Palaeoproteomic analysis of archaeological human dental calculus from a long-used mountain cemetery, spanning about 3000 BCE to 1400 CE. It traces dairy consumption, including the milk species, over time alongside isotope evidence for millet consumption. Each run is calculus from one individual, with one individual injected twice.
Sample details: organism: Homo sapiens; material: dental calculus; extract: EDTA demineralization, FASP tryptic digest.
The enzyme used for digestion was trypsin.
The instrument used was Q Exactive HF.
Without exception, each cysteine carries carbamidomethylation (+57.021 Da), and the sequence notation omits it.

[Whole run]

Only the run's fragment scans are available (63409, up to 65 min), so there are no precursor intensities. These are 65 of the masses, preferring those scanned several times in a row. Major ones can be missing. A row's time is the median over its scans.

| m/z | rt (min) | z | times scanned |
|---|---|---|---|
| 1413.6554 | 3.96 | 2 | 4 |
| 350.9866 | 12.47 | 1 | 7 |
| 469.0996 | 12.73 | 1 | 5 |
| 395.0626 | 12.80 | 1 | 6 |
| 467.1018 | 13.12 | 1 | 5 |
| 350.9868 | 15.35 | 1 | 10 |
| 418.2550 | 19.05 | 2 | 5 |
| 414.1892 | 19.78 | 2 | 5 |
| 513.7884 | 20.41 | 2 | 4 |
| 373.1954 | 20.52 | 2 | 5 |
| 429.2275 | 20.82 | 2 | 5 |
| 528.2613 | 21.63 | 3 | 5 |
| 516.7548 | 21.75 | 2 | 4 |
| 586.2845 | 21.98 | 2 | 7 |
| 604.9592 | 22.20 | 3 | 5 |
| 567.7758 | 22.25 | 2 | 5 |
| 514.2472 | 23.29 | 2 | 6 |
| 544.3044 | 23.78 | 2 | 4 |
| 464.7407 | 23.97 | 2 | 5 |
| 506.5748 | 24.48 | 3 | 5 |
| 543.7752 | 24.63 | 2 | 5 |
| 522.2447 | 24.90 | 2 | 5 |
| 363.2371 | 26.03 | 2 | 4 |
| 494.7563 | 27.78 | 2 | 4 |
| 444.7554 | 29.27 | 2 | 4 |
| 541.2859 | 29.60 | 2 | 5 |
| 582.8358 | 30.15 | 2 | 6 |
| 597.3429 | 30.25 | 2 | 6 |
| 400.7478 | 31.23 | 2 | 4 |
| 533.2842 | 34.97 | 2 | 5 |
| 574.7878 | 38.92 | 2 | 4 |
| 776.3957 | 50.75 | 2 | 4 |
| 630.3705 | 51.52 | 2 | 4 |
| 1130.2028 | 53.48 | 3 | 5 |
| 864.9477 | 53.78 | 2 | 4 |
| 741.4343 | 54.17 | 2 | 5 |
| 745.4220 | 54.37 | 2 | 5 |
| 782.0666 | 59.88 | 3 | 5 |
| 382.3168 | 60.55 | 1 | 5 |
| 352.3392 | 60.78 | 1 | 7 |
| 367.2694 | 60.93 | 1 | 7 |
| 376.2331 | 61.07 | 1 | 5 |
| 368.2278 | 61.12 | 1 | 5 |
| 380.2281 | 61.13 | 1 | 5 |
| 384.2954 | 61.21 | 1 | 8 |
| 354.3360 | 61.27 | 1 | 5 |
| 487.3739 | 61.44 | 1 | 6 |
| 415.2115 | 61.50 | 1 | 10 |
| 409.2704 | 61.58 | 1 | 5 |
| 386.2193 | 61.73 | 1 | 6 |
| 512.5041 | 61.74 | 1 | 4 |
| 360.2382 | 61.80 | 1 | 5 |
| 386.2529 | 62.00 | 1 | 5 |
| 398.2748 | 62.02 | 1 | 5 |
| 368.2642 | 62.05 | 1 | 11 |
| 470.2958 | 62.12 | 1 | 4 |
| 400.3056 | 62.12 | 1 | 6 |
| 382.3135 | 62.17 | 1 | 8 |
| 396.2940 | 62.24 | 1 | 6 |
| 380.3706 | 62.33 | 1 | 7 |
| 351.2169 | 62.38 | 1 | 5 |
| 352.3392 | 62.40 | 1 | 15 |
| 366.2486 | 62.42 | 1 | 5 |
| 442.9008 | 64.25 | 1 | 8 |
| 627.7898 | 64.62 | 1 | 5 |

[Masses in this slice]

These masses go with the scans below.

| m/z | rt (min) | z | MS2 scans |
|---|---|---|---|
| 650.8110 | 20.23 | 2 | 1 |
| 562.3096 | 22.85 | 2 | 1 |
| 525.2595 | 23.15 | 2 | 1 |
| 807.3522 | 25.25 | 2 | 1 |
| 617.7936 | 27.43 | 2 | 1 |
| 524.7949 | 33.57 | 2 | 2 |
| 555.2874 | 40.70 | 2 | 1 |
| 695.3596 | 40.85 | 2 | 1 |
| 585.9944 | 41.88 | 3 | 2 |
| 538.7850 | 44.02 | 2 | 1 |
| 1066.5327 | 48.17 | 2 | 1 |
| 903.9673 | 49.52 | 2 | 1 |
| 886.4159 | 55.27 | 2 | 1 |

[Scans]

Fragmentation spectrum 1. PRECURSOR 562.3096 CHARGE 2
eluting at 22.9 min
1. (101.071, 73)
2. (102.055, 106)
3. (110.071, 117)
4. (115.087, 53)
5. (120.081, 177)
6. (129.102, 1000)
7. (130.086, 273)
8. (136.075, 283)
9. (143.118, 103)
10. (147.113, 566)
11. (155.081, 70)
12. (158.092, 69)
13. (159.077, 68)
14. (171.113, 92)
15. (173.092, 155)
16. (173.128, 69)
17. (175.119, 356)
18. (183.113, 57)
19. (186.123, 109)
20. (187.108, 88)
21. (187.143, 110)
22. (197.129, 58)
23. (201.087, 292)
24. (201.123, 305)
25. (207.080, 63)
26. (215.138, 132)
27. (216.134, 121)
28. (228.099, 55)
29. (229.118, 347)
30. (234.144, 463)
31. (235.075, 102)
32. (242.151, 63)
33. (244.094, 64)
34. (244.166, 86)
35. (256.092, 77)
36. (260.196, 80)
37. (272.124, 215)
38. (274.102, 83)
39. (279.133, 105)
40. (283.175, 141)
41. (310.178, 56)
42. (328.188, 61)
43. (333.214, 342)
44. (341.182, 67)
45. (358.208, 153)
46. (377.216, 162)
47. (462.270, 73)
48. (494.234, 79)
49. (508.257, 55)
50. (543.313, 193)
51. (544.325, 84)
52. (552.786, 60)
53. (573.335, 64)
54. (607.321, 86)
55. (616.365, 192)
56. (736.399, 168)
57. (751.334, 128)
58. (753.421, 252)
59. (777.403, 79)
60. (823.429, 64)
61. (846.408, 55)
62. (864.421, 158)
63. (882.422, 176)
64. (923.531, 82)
Top hit: AEAVHGGELLK, probability 99%
Labelled peaks:
| m/z | ion |
|---|---|
| 129.10 | y(1)-H2O |
| 147.11 | y(1) |
| 201.09 | b(2) |
| 130.09 | y(1)-NH3 |
| 753.42 | y(7) |
| 272.12 | b(3) |
| 616.37 | y(6) |
| 736.40 | y(7)-NH3 |
| 377.22 | y(7)++ |
| 864.42 | b(9) |
| 173.09 | a(2) |
| 751.33 | b(8) |
| 110.07 | imm(H) |
| 102.06 | imm(E) |
| 923.53 | y(9) |
| 260.20 | y(2) |
| 462.27 | y(9)++ |
| 244.09 | int(GGE) |
| 846.41 | b(9)-H2O |

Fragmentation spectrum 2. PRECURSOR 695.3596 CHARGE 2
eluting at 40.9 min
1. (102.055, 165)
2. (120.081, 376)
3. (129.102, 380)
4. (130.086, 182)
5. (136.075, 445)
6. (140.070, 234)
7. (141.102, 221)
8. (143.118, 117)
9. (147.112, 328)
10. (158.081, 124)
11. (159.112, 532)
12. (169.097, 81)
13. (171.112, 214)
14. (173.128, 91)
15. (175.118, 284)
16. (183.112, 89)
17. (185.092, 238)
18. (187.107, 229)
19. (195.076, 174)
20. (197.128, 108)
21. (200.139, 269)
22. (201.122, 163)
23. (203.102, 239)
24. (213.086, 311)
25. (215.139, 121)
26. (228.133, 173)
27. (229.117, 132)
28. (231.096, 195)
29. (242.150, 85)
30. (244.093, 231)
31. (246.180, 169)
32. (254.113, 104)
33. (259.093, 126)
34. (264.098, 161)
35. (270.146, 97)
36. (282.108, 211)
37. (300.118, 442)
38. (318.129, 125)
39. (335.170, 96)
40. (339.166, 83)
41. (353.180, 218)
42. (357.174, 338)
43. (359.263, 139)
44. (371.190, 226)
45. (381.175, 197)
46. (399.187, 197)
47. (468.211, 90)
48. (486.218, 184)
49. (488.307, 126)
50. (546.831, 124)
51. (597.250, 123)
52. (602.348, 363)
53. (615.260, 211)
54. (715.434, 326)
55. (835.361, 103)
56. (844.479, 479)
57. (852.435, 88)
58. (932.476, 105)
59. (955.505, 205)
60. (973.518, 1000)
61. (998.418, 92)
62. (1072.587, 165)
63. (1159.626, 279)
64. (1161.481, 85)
Top hit: ETSVEEINEIVK, probability 99%
Labelled peaks:
| m/z | ion |
|---|---|
| 973.52 | y(8) |
| 844.48 | y(7) |
| 300.12 | b(3)-H2O |
| 129.10 | y(1)-H2O |
| 602.35 | y(5) |
| 357.17 | int(EIN) |
| 147.11 | y(1) |
| 715.43 | y(6) |
| 213.09 | b(2)-H2O |
| 1159.63 | y(10) |
| 203.10 | a(2) |
| 955.51 | y(8)-H2O |
| 399.19 | b(4)-H2O |
| 231.10 | b(2) |
| 486.22 | int(EEIN) |
| 130.09 | y(1)-NH3 |
| 246.18 | y(2) |
| 102.06 | a(1) |
| 1072.59 | y(9) |
| 359.26 | y(3) |
| 488.31 | y(4) |
| 318.13 | b(3) |
| 339.17 | int(EIN-H2O) |

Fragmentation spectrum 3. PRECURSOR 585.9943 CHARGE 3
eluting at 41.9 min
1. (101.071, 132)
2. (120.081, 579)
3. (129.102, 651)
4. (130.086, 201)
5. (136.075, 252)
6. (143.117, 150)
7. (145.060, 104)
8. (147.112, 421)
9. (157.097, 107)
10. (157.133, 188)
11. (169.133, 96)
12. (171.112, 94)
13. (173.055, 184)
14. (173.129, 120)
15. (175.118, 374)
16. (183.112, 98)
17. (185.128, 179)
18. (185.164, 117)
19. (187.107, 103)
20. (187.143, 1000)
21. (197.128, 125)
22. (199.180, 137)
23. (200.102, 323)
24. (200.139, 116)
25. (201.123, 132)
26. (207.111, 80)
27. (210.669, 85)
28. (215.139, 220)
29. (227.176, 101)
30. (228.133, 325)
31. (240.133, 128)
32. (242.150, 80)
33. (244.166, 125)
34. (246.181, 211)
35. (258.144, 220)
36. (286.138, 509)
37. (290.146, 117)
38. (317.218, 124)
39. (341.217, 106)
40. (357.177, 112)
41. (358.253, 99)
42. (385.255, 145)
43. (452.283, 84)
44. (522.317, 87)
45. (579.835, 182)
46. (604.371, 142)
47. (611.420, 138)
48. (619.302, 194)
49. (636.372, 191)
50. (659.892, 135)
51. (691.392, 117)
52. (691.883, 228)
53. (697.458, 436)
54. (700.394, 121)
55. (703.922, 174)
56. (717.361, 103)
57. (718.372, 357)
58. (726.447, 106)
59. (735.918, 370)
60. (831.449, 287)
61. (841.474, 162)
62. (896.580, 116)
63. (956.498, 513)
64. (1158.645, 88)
Top hit: KEVKLVEETVVPEEK, probability 25%
Labelled peaks:
| m/z | ion |
|---|---|
| 129.10 | y(1)-H2O |
| 697.46 | b(6) |
| 147.11 | y(1) |
| 691.88 | y(12)-NH3++ |
| 258.14 | b(2) |
| 130.09 | y(1)-NH3 |
| 240.13 | b(2)-H2O |
| 700.39 | y(6) |
| 691.39 | y(12)-H2O++ |

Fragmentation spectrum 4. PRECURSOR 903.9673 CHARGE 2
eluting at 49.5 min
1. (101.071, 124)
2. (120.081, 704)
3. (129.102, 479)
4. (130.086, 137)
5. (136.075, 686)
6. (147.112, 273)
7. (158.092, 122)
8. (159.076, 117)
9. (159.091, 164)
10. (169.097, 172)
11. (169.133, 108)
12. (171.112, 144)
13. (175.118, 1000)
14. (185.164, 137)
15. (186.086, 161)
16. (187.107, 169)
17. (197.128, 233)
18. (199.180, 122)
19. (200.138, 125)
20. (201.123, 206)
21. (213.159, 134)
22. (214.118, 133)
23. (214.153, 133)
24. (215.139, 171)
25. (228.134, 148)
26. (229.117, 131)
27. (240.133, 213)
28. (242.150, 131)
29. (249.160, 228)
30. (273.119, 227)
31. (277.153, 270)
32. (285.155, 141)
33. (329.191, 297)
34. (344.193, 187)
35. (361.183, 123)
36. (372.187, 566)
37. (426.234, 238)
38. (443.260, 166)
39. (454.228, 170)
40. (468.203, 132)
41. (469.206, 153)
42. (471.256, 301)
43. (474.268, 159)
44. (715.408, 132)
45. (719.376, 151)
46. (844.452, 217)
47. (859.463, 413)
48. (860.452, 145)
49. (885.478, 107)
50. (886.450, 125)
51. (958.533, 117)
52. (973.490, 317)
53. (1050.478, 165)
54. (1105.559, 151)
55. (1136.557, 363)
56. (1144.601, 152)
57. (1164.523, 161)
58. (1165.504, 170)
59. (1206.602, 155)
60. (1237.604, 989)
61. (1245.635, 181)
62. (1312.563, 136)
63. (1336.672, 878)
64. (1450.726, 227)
Top hit: VSANVVTYEEQILADR, probability 99%
Labelled peaks:
| m/z | ion |
|---|---|
| 175.12 | y(1) |
| 1237.60 | y(10) |
| 1336.67 | y(11) |
| 136.08 | imm(Y) |
| 372.19 | b(4) |
| 1136.56 | y(9) |
| 973.49 | y(8) |
| 471.26 | b(5) |
| 273.12 | y(2)-NH3 |
| 844.45 | y(7) |
| 240.13 | b(3)-H2O |
| 201.12 | int(VT) |
| 344.19 | a(4) |
| 169.10 | b(2)-H2O |
| 454.23 | b(5)-NH3 |
| 187.11 | b(2) |
| 443.26 | a(5) |
| 186.09 | int(AN) |
| 474.27 | y(4) |
| 285.16 | int(ANV) |
| 214.12 | int(NV) |
| 214.15 | int(QI-CO) |
| 715.41 | y(6) |
| 242.15 | int(QI) |
| 101.07 | imm(Q) |
| 361.18 | y(3) |
| 158.09 | y(1)-NH3 |
| 159.08 | int(SA) |

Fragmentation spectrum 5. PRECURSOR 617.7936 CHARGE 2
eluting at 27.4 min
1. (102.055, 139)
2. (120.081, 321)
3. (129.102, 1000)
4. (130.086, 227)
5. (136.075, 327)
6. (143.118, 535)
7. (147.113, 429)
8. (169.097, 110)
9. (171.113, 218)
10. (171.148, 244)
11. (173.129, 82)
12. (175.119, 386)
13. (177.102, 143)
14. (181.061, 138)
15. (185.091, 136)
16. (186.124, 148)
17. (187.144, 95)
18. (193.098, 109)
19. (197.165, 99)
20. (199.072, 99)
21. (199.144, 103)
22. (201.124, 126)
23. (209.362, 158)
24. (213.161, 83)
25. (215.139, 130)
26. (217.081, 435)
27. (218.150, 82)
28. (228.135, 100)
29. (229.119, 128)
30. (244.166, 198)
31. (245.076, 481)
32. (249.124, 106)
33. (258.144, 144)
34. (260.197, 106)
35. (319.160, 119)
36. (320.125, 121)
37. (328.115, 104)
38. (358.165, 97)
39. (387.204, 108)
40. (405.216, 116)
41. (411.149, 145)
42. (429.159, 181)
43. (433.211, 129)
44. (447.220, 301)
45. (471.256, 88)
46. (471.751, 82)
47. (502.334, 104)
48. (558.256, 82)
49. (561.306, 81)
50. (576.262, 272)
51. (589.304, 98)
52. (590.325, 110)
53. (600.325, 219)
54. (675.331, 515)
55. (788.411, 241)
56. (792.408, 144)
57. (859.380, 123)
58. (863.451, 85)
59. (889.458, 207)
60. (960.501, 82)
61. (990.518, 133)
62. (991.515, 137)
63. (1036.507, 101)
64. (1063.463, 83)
Top hit: DETTIVEGAGDK, probability 99%
Labelled peaks:
| m/z | ion |
|---|---|
| 129.10 | y(1)-H2O |
| 675.33 | y(7) |
| 245.08 | b(2) |
| 217.08 | a(2) |
| 147.11 | y(1) |
| 447.22 | y(5) |
| 576.26 | y(6) |
| 788.41 | y(8) |
| 130.09 | y(1)-NH3 |
| 889.46 | y(9) |
| 429.16 | b(4)-H2O |
| 102.06 | imm(E) |
| 991.52 | y(10) isotope |
| 990.52 | y(10) |
| 319.16 | y(3) |
| 328.12 | b(3)-H2O |
| 558.26 | y(6)-H2O |

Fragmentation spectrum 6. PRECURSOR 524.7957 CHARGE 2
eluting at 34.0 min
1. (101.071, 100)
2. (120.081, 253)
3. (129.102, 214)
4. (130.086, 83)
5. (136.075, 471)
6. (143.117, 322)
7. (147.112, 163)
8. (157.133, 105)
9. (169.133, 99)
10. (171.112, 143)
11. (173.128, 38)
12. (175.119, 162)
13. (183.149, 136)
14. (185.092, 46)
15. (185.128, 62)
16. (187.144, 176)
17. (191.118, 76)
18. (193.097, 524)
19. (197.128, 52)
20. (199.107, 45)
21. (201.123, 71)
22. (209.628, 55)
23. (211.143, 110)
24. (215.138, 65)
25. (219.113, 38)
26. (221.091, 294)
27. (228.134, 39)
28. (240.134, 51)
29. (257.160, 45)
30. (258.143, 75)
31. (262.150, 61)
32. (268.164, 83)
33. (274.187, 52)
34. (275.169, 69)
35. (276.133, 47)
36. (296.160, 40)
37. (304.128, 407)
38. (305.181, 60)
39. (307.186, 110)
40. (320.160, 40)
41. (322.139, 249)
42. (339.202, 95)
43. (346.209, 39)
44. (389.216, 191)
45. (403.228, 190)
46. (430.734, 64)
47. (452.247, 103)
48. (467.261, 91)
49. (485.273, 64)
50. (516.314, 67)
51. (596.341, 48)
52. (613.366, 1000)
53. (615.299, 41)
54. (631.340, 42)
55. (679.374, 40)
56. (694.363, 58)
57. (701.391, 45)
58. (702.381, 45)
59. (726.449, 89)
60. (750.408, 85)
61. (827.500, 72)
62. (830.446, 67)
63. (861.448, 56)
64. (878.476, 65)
Top hit: AVQANIFGTK, probability 99%
Labelled peaks:
| m/z | ion |
|---|---|
| 143.12 | a(2) |
| 120.08 | imm(F) |
| 129.10 | y(1)-H2O |
| 147.11 | y(1) |
| 171.11 | b(2) |
| 452.25 | y(4) |
| 101.07 | imm(Q) |
| 750.41 | y(7) |
| 130.09 | y(1)-NH3 |
| 878.48 | y(8) |
| 430.73 | y(8)-H2O++ |
| 305.18 | y(3) |
| 861.45 | y(8)-NH3 |
| 679.37 | y(6) |

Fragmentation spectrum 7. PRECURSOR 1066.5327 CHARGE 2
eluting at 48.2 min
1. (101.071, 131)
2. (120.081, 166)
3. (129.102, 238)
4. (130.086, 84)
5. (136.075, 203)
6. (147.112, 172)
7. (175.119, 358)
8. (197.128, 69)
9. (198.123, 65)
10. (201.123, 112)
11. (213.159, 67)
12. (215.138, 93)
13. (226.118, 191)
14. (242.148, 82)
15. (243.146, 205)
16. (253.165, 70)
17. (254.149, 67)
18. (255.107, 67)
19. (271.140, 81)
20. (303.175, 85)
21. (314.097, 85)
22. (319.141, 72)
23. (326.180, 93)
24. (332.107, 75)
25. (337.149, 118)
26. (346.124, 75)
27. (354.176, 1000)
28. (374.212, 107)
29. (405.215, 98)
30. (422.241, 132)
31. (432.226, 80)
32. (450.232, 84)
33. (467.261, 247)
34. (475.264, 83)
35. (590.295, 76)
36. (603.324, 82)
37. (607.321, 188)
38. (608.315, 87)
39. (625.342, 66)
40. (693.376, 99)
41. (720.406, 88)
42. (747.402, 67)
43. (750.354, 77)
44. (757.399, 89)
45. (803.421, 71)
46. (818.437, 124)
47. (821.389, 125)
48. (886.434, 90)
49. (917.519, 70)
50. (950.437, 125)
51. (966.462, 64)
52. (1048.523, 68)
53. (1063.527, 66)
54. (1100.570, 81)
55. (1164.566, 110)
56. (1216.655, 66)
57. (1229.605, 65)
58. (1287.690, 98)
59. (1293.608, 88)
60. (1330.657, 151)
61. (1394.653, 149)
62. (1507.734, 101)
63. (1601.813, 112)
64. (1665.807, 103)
Top hit: GETEDVTIADLAVATNSGQIK, probability 85%
Labelled peaks:
| m/z | ion |
|---|---|
| 129.10 | y(1)-H2O |
| 147.11 | y(1) |
| 101.07 | imm(Q) |
| 818.44 | y(8) |
| 1287.69 | y(13) |
| 130.09 | y(1)-NH3 |
| 747.40 | y(7) |
| 1216.66 | y(12) |

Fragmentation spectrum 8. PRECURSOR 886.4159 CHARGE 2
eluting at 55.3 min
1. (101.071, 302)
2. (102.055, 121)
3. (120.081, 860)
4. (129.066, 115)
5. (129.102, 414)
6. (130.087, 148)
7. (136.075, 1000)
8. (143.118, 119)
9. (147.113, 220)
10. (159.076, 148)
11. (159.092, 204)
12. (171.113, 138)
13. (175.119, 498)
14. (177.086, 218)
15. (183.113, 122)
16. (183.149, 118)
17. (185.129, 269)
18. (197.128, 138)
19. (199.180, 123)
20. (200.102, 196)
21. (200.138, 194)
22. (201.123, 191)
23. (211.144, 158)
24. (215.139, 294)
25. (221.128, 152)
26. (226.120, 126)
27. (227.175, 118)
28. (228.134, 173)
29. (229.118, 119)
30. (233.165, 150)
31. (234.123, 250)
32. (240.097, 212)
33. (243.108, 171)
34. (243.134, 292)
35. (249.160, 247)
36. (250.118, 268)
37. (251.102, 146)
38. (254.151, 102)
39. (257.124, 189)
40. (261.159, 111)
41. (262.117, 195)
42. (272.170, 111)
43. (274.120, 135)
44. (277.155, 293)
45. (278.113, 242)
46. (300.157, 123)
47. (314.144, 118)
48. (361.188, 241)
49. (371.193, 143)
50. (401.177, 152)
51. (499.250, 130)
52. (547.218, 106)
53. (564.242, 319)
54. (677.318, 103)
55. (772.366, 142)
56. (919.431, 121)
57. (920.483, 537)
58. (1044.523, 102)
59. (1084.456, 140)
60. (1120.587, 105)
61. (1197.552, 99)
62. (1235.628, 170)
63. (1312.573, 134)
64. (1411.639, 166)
Top hit: LEQQSWFLSAQNYSA, probability 75%
Labelled peaks:
| m/z | ion |
|---|---|
| 136.08 | imm(Y) |
| 120.08 | imm(F) |
| 564.24 | y(5)-H2O |
| 101.07 | imm(Q) |
| 215.14 | a(2) |
| 243.13 | b(2) |
| 177.09 | y(2) |
| 159.09 | imm(W) |
| 401.18 | int(SAQN) |
| 159.08 | y(2)-H2O |
| 371.19 | b(3) |
| 772.37 | b(6) |
| 499.25 | b(4) |
| 919.43 | b(7) |
| 102.06 | imm(E) |
| 314.14 | int(AQN) |

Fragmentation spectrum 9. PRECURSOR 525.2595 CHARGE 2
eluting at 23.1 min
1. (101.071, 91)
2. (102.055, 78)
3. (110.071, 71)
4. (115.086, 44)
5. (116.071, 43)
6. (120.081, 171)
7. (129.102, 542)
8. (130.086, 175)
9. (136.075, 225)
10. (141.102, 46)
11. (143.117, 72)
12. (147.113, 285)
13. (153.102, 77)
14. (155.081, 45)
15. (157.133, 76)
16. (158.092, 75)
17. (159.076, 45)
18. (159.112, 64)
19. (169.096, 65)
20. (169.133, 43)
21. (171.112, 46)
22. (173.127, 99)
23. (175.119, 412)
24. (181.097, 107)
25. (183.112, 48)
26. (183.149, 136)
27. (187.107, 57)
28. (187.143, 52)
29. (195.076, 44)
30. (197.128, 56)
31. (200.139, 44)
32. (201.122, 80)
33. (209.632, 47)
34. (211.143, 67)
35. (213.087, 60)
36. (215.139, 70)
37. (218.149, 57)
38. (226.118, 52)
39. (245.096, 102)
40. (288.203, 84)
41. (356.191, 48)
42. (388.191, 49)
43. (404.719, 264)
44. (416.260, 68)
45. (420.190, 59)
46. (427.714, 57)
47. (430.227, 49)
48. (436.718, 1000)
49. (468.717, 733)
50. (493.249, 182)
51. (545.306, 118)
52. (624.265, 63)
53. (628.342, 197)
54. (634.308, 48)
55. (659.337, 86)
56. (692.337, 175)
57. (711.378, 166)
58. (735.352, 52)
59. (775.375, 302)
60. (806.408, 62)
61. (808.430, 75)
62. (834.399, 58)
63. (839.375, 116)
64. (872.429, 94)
Top hit: LPM(+15.99)M(+15.99)EQIR, probability 98%
Labelled peaks:
| m/z | ion |
|---|---|
| 436.72 | y(7)-CH4SO++ |
| 468.72 | y(7)++ |
| 175.12 | y(1) |
| 775.38 | y(6)-CH4SO |
| 628.34 | y(5)-CH4SO |
| 692.34 | y(5) |
| 183.15 | a(2) |
| 545.31 | y(4) |
| 839.38 | y(6) |
| 872.43 | y(7)-CH4SO |
| 101.07 | imm(Q) |
| 288.20 | y(2) |
| 102.06 | imm(E) |
| 158.09 | y(1)-NH3 |
| 416.26 | y(3) |
| 211.14 | b(2) |
| 420.19 | y(6)++ |
| 388.19 | y(6)-CH4SO++ |

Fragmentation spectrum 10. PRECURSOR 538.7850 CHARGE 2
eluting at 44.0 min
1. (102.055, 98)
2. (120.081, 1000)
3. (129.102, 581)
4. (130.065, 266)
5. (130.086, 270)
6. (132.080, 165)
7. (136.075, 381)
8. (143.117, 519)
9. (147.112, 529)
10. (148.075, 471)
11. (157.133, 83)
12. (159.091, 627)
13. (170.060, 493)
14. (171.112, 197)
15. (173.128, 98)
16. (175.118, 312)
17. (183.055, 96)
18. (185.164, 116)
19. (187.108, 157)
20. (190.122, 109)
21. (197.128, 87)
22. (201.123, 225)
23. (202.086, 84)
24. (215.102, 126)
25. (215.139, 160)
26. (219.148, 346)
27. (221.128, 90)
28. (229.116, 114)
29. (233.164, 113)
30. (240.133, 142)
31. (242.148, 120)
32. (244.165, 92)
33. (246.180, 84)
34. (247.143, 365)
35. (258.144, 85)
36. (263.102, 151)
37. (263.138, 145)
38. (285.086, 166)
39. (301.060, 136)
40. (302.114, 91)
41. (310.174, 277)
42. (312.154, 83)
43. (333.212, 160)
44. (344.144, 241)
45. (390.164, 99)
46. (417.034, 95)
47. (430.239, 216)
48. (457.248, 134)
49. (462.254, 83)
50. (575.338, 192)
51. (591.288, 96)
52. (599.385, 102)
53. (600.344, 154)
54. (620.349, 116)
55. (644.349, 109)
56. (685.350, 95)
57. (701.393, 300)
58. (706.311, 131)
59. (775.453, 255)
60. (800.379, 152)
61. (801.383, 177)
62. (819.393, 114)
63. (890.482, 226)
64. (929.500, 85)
Top hit: WDSILESVK, probability 99%
Labelled peaks:
| m/z | ion |
|---|---|
| 159.09 | imm(W) |
| 129.10 | y(1)-H2O |
| 147.11 | y(1) |
| 130.09 | y(1)-NH3 |
| 775.45 | y(7) |
| 890.48 | y(8) |
| 575.34 | y(5) |
| 333.21 | y(3) |
| 102.06 | imm(E) |
| 302.11 | b(2) |
| 246.18 | y(2) |
| 462.25 | y(4) |

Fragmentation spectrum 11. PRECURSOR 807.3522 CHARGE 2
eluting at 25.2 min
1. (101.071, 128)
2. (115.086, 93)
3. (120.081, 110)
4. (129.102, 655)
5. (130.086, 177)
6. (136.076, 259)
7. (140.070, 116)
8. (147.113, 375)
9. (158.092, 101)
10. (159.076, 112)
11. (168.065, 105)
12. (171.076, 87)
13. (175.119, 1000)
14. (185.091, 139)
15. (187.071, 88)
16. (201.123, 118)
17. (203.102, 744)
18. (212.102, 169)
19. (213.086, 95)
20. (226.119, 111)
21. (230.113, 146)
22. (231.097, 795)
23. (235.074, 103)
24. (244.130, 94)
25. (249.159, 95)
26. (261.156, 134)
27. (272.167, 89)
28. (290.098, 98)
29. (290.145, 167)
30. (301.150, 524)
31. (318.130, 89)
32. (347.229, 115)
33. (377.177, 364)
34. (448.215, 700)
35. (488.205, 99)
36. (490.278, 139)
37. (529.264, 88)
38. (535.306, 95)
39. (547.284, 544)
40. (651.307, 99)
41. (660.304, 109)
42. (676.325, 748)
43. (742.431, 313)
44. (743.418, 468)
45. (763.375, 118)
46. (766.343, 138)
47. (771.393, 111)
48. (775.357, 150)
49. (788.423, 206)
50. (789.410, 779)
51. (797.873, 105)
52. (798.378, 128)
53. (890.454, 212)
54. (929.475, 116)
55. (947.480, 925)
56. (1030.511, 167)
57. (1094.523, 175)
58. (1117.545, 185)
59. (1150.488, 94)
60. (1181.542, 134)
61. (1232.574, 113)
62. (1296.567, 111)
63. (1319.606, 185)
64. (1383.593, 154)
Top hit: TESDSM(+15.99)GTIEVASDR, probability 99%
Labelled peaks:
| m/z | ion |
|---|---|
| 175.12 | y(1) |
| 947.48 | y(9) |
| 231.10 | b(2) |
| 789.41 | y(7) |
| 676.33 | y(6) |
| 203.10 | a(2) |
| 448.22 | y(4) |
| 547.28 | y(5) |
| 377.18 | y(3) |
| 890.45 | y(8) |
| 1117.55 | y(11)-CH4SO |
| 1319.61 | y(13)-CH4SO |
| 1094.52 | y(10) |
| 1030.51 | y(10)-CH4SO |
| 290.15 | y(2) |
| 1383.59 | y(13) |
| 775.36 | p-CH4SO++ |
| 1181.54 | y(11) |
| 929.48 | y(9)-H2O |
| 1232.57 | y(12)-CH4SO |
| 159.08 | int(GT) |
| 771.39 | y(7)-H2O |
| 1296.57 | y(12) |
| 235.07 | int(SM(+15.99)) |
| 158.09 | y(1)-NH3 |
| 290.10 | int(SDS) |
| 213.09 | b(2)-H2O |
| 318.13 | b(3) |
| 529.26 | y(5)-H2O |

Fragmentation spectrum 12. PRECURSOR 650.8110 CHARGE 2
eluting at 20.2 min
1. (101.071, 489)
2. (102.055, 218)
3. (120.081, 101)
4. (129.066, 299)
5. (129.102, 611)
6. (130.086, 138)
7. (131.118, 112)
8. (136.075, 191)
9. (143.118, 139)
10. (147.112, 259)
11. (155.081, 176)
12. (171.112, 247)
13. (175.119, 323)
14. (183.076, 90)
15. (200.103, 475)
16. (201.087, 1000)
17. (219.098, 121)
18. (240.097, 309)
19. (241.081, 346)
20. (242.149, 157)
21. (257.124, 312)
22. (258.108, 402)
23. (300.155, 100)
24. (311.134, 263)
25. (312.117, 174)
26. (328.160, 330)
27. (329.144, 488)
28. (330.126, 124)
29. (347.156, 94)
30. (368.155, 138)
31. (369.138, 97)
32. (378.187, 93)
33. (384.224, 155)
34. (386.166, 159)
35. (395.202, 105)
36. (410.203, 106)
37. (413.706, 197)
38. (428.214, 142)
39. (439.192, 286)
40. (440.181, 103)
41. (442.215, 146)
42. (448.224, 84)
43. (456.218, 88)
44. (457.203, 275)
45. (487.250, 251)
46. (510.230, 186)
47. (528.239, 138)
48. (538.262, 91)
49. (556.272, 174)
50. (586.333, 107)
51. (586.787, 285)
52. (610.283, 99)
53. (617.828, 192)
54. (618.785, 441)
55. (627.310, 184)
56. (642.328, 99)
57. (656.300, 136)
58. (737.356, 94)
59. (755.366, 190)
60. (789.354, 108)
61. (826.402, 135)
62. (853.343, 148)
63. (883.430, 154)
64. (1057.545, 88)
Top hit: QAQEQAAQAEAR, probability 98%
Labelled peaks:
| m/z | ion |
|---|---|
| 101.07 | a(1) |
| 329.14 | int(AQE) |
| 200.10 | b(2) |
| 328.16 | b(3) |
| 175.12 | y(1) |
| 439.19 | b(4)-H2O |
| 586.79 | y(11)++ |
| 457.20 | b(4) |
| 311.13 | b(3)-NH3 |
| 102.06 | imm(E) |
| 386.17 | int(QEQ) |
| 368.16 | int(QEQ-H2O) |
| 656.30 | b(6) |
| 440.18 | b(4)-NH3 |
| 183.08 | b(2)-NH3 |

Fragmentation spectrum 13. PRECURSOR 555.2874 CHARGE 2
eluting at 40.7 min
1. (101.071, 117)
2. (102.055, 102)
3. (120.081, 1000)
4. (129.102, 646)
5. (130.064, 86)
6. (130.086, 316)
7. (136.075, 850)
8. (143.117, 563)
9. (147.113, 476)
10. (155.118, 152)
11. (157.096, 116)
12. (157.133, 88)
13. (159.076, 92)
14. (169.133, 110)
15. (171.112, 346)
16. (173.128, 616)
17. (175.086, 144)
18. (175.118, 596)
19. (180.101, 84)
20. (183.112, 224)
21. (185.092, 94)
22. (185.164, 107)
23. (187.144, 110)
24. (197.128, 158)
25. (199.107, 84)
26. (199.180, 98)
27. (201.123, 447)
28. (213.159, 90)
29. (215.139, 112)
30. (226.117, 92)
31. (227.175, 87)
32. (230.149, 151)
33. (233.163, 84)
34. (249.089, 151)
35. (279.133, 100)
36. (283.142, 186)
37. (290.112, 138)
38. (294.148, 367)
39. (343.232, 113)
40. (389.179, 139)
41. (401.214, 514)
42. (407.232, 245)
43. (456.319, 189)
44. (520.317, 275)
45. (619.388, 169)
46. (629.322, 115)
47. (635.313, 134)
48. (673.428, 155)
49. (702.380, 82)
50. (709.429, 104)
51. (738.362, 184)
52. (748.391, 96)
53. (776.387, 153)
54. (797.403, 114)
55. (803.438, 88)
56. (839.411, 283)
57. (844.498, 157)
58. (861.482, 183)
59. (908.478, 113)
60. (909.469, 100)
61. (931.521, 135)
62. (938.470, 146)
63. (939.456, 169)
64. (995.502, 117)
Top hit: TM(+15.99)LITPFDR, probability 60%
Labelled peaks:
| m/z | ion |
|---|---|
| 120.08 | imm(F) |
| 175.12 | y(1) |
| 861.48 | y(7) |
| 249.09 | b(2) |
| 635.31 | y(5) |
| 748.39 | y(6) |
| 185.09 | b(2)-CH4SO |

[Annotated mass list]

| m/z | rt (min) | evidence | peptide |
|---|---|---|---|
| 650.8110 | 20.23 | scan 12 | QAQEQAAQAEAR |
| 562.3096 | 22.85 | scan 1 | AEAVHGGELLK |
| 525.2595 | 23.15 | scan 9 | LPM(+15.99)M(+15.99)EQIR |
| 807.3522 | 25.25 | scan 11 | TESDSM(+15.99)GTIEVASDR |
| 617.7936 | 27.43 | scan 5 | DETTIVEGAGDK |
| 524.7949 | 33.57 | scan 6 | AVQANIFGTK |
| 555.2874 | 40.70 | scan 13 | TM(+15.99)LITPFDR (uncertain) |
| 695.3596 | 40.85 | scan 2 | ETSVEEINEIVK |
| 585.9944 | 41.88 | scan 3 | KEVKLVEETVVPEEK (only a guess) |
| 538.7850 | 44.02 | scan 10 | WDSILESVK |
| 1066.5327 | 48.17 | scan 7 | GETEDVTIADLAVATNSGQIK |
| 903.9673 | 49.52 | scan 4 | VSANVVTYEEQILADR |
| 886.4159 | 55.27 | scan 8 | LEQQSWFLSAQNYSA (uncertain) |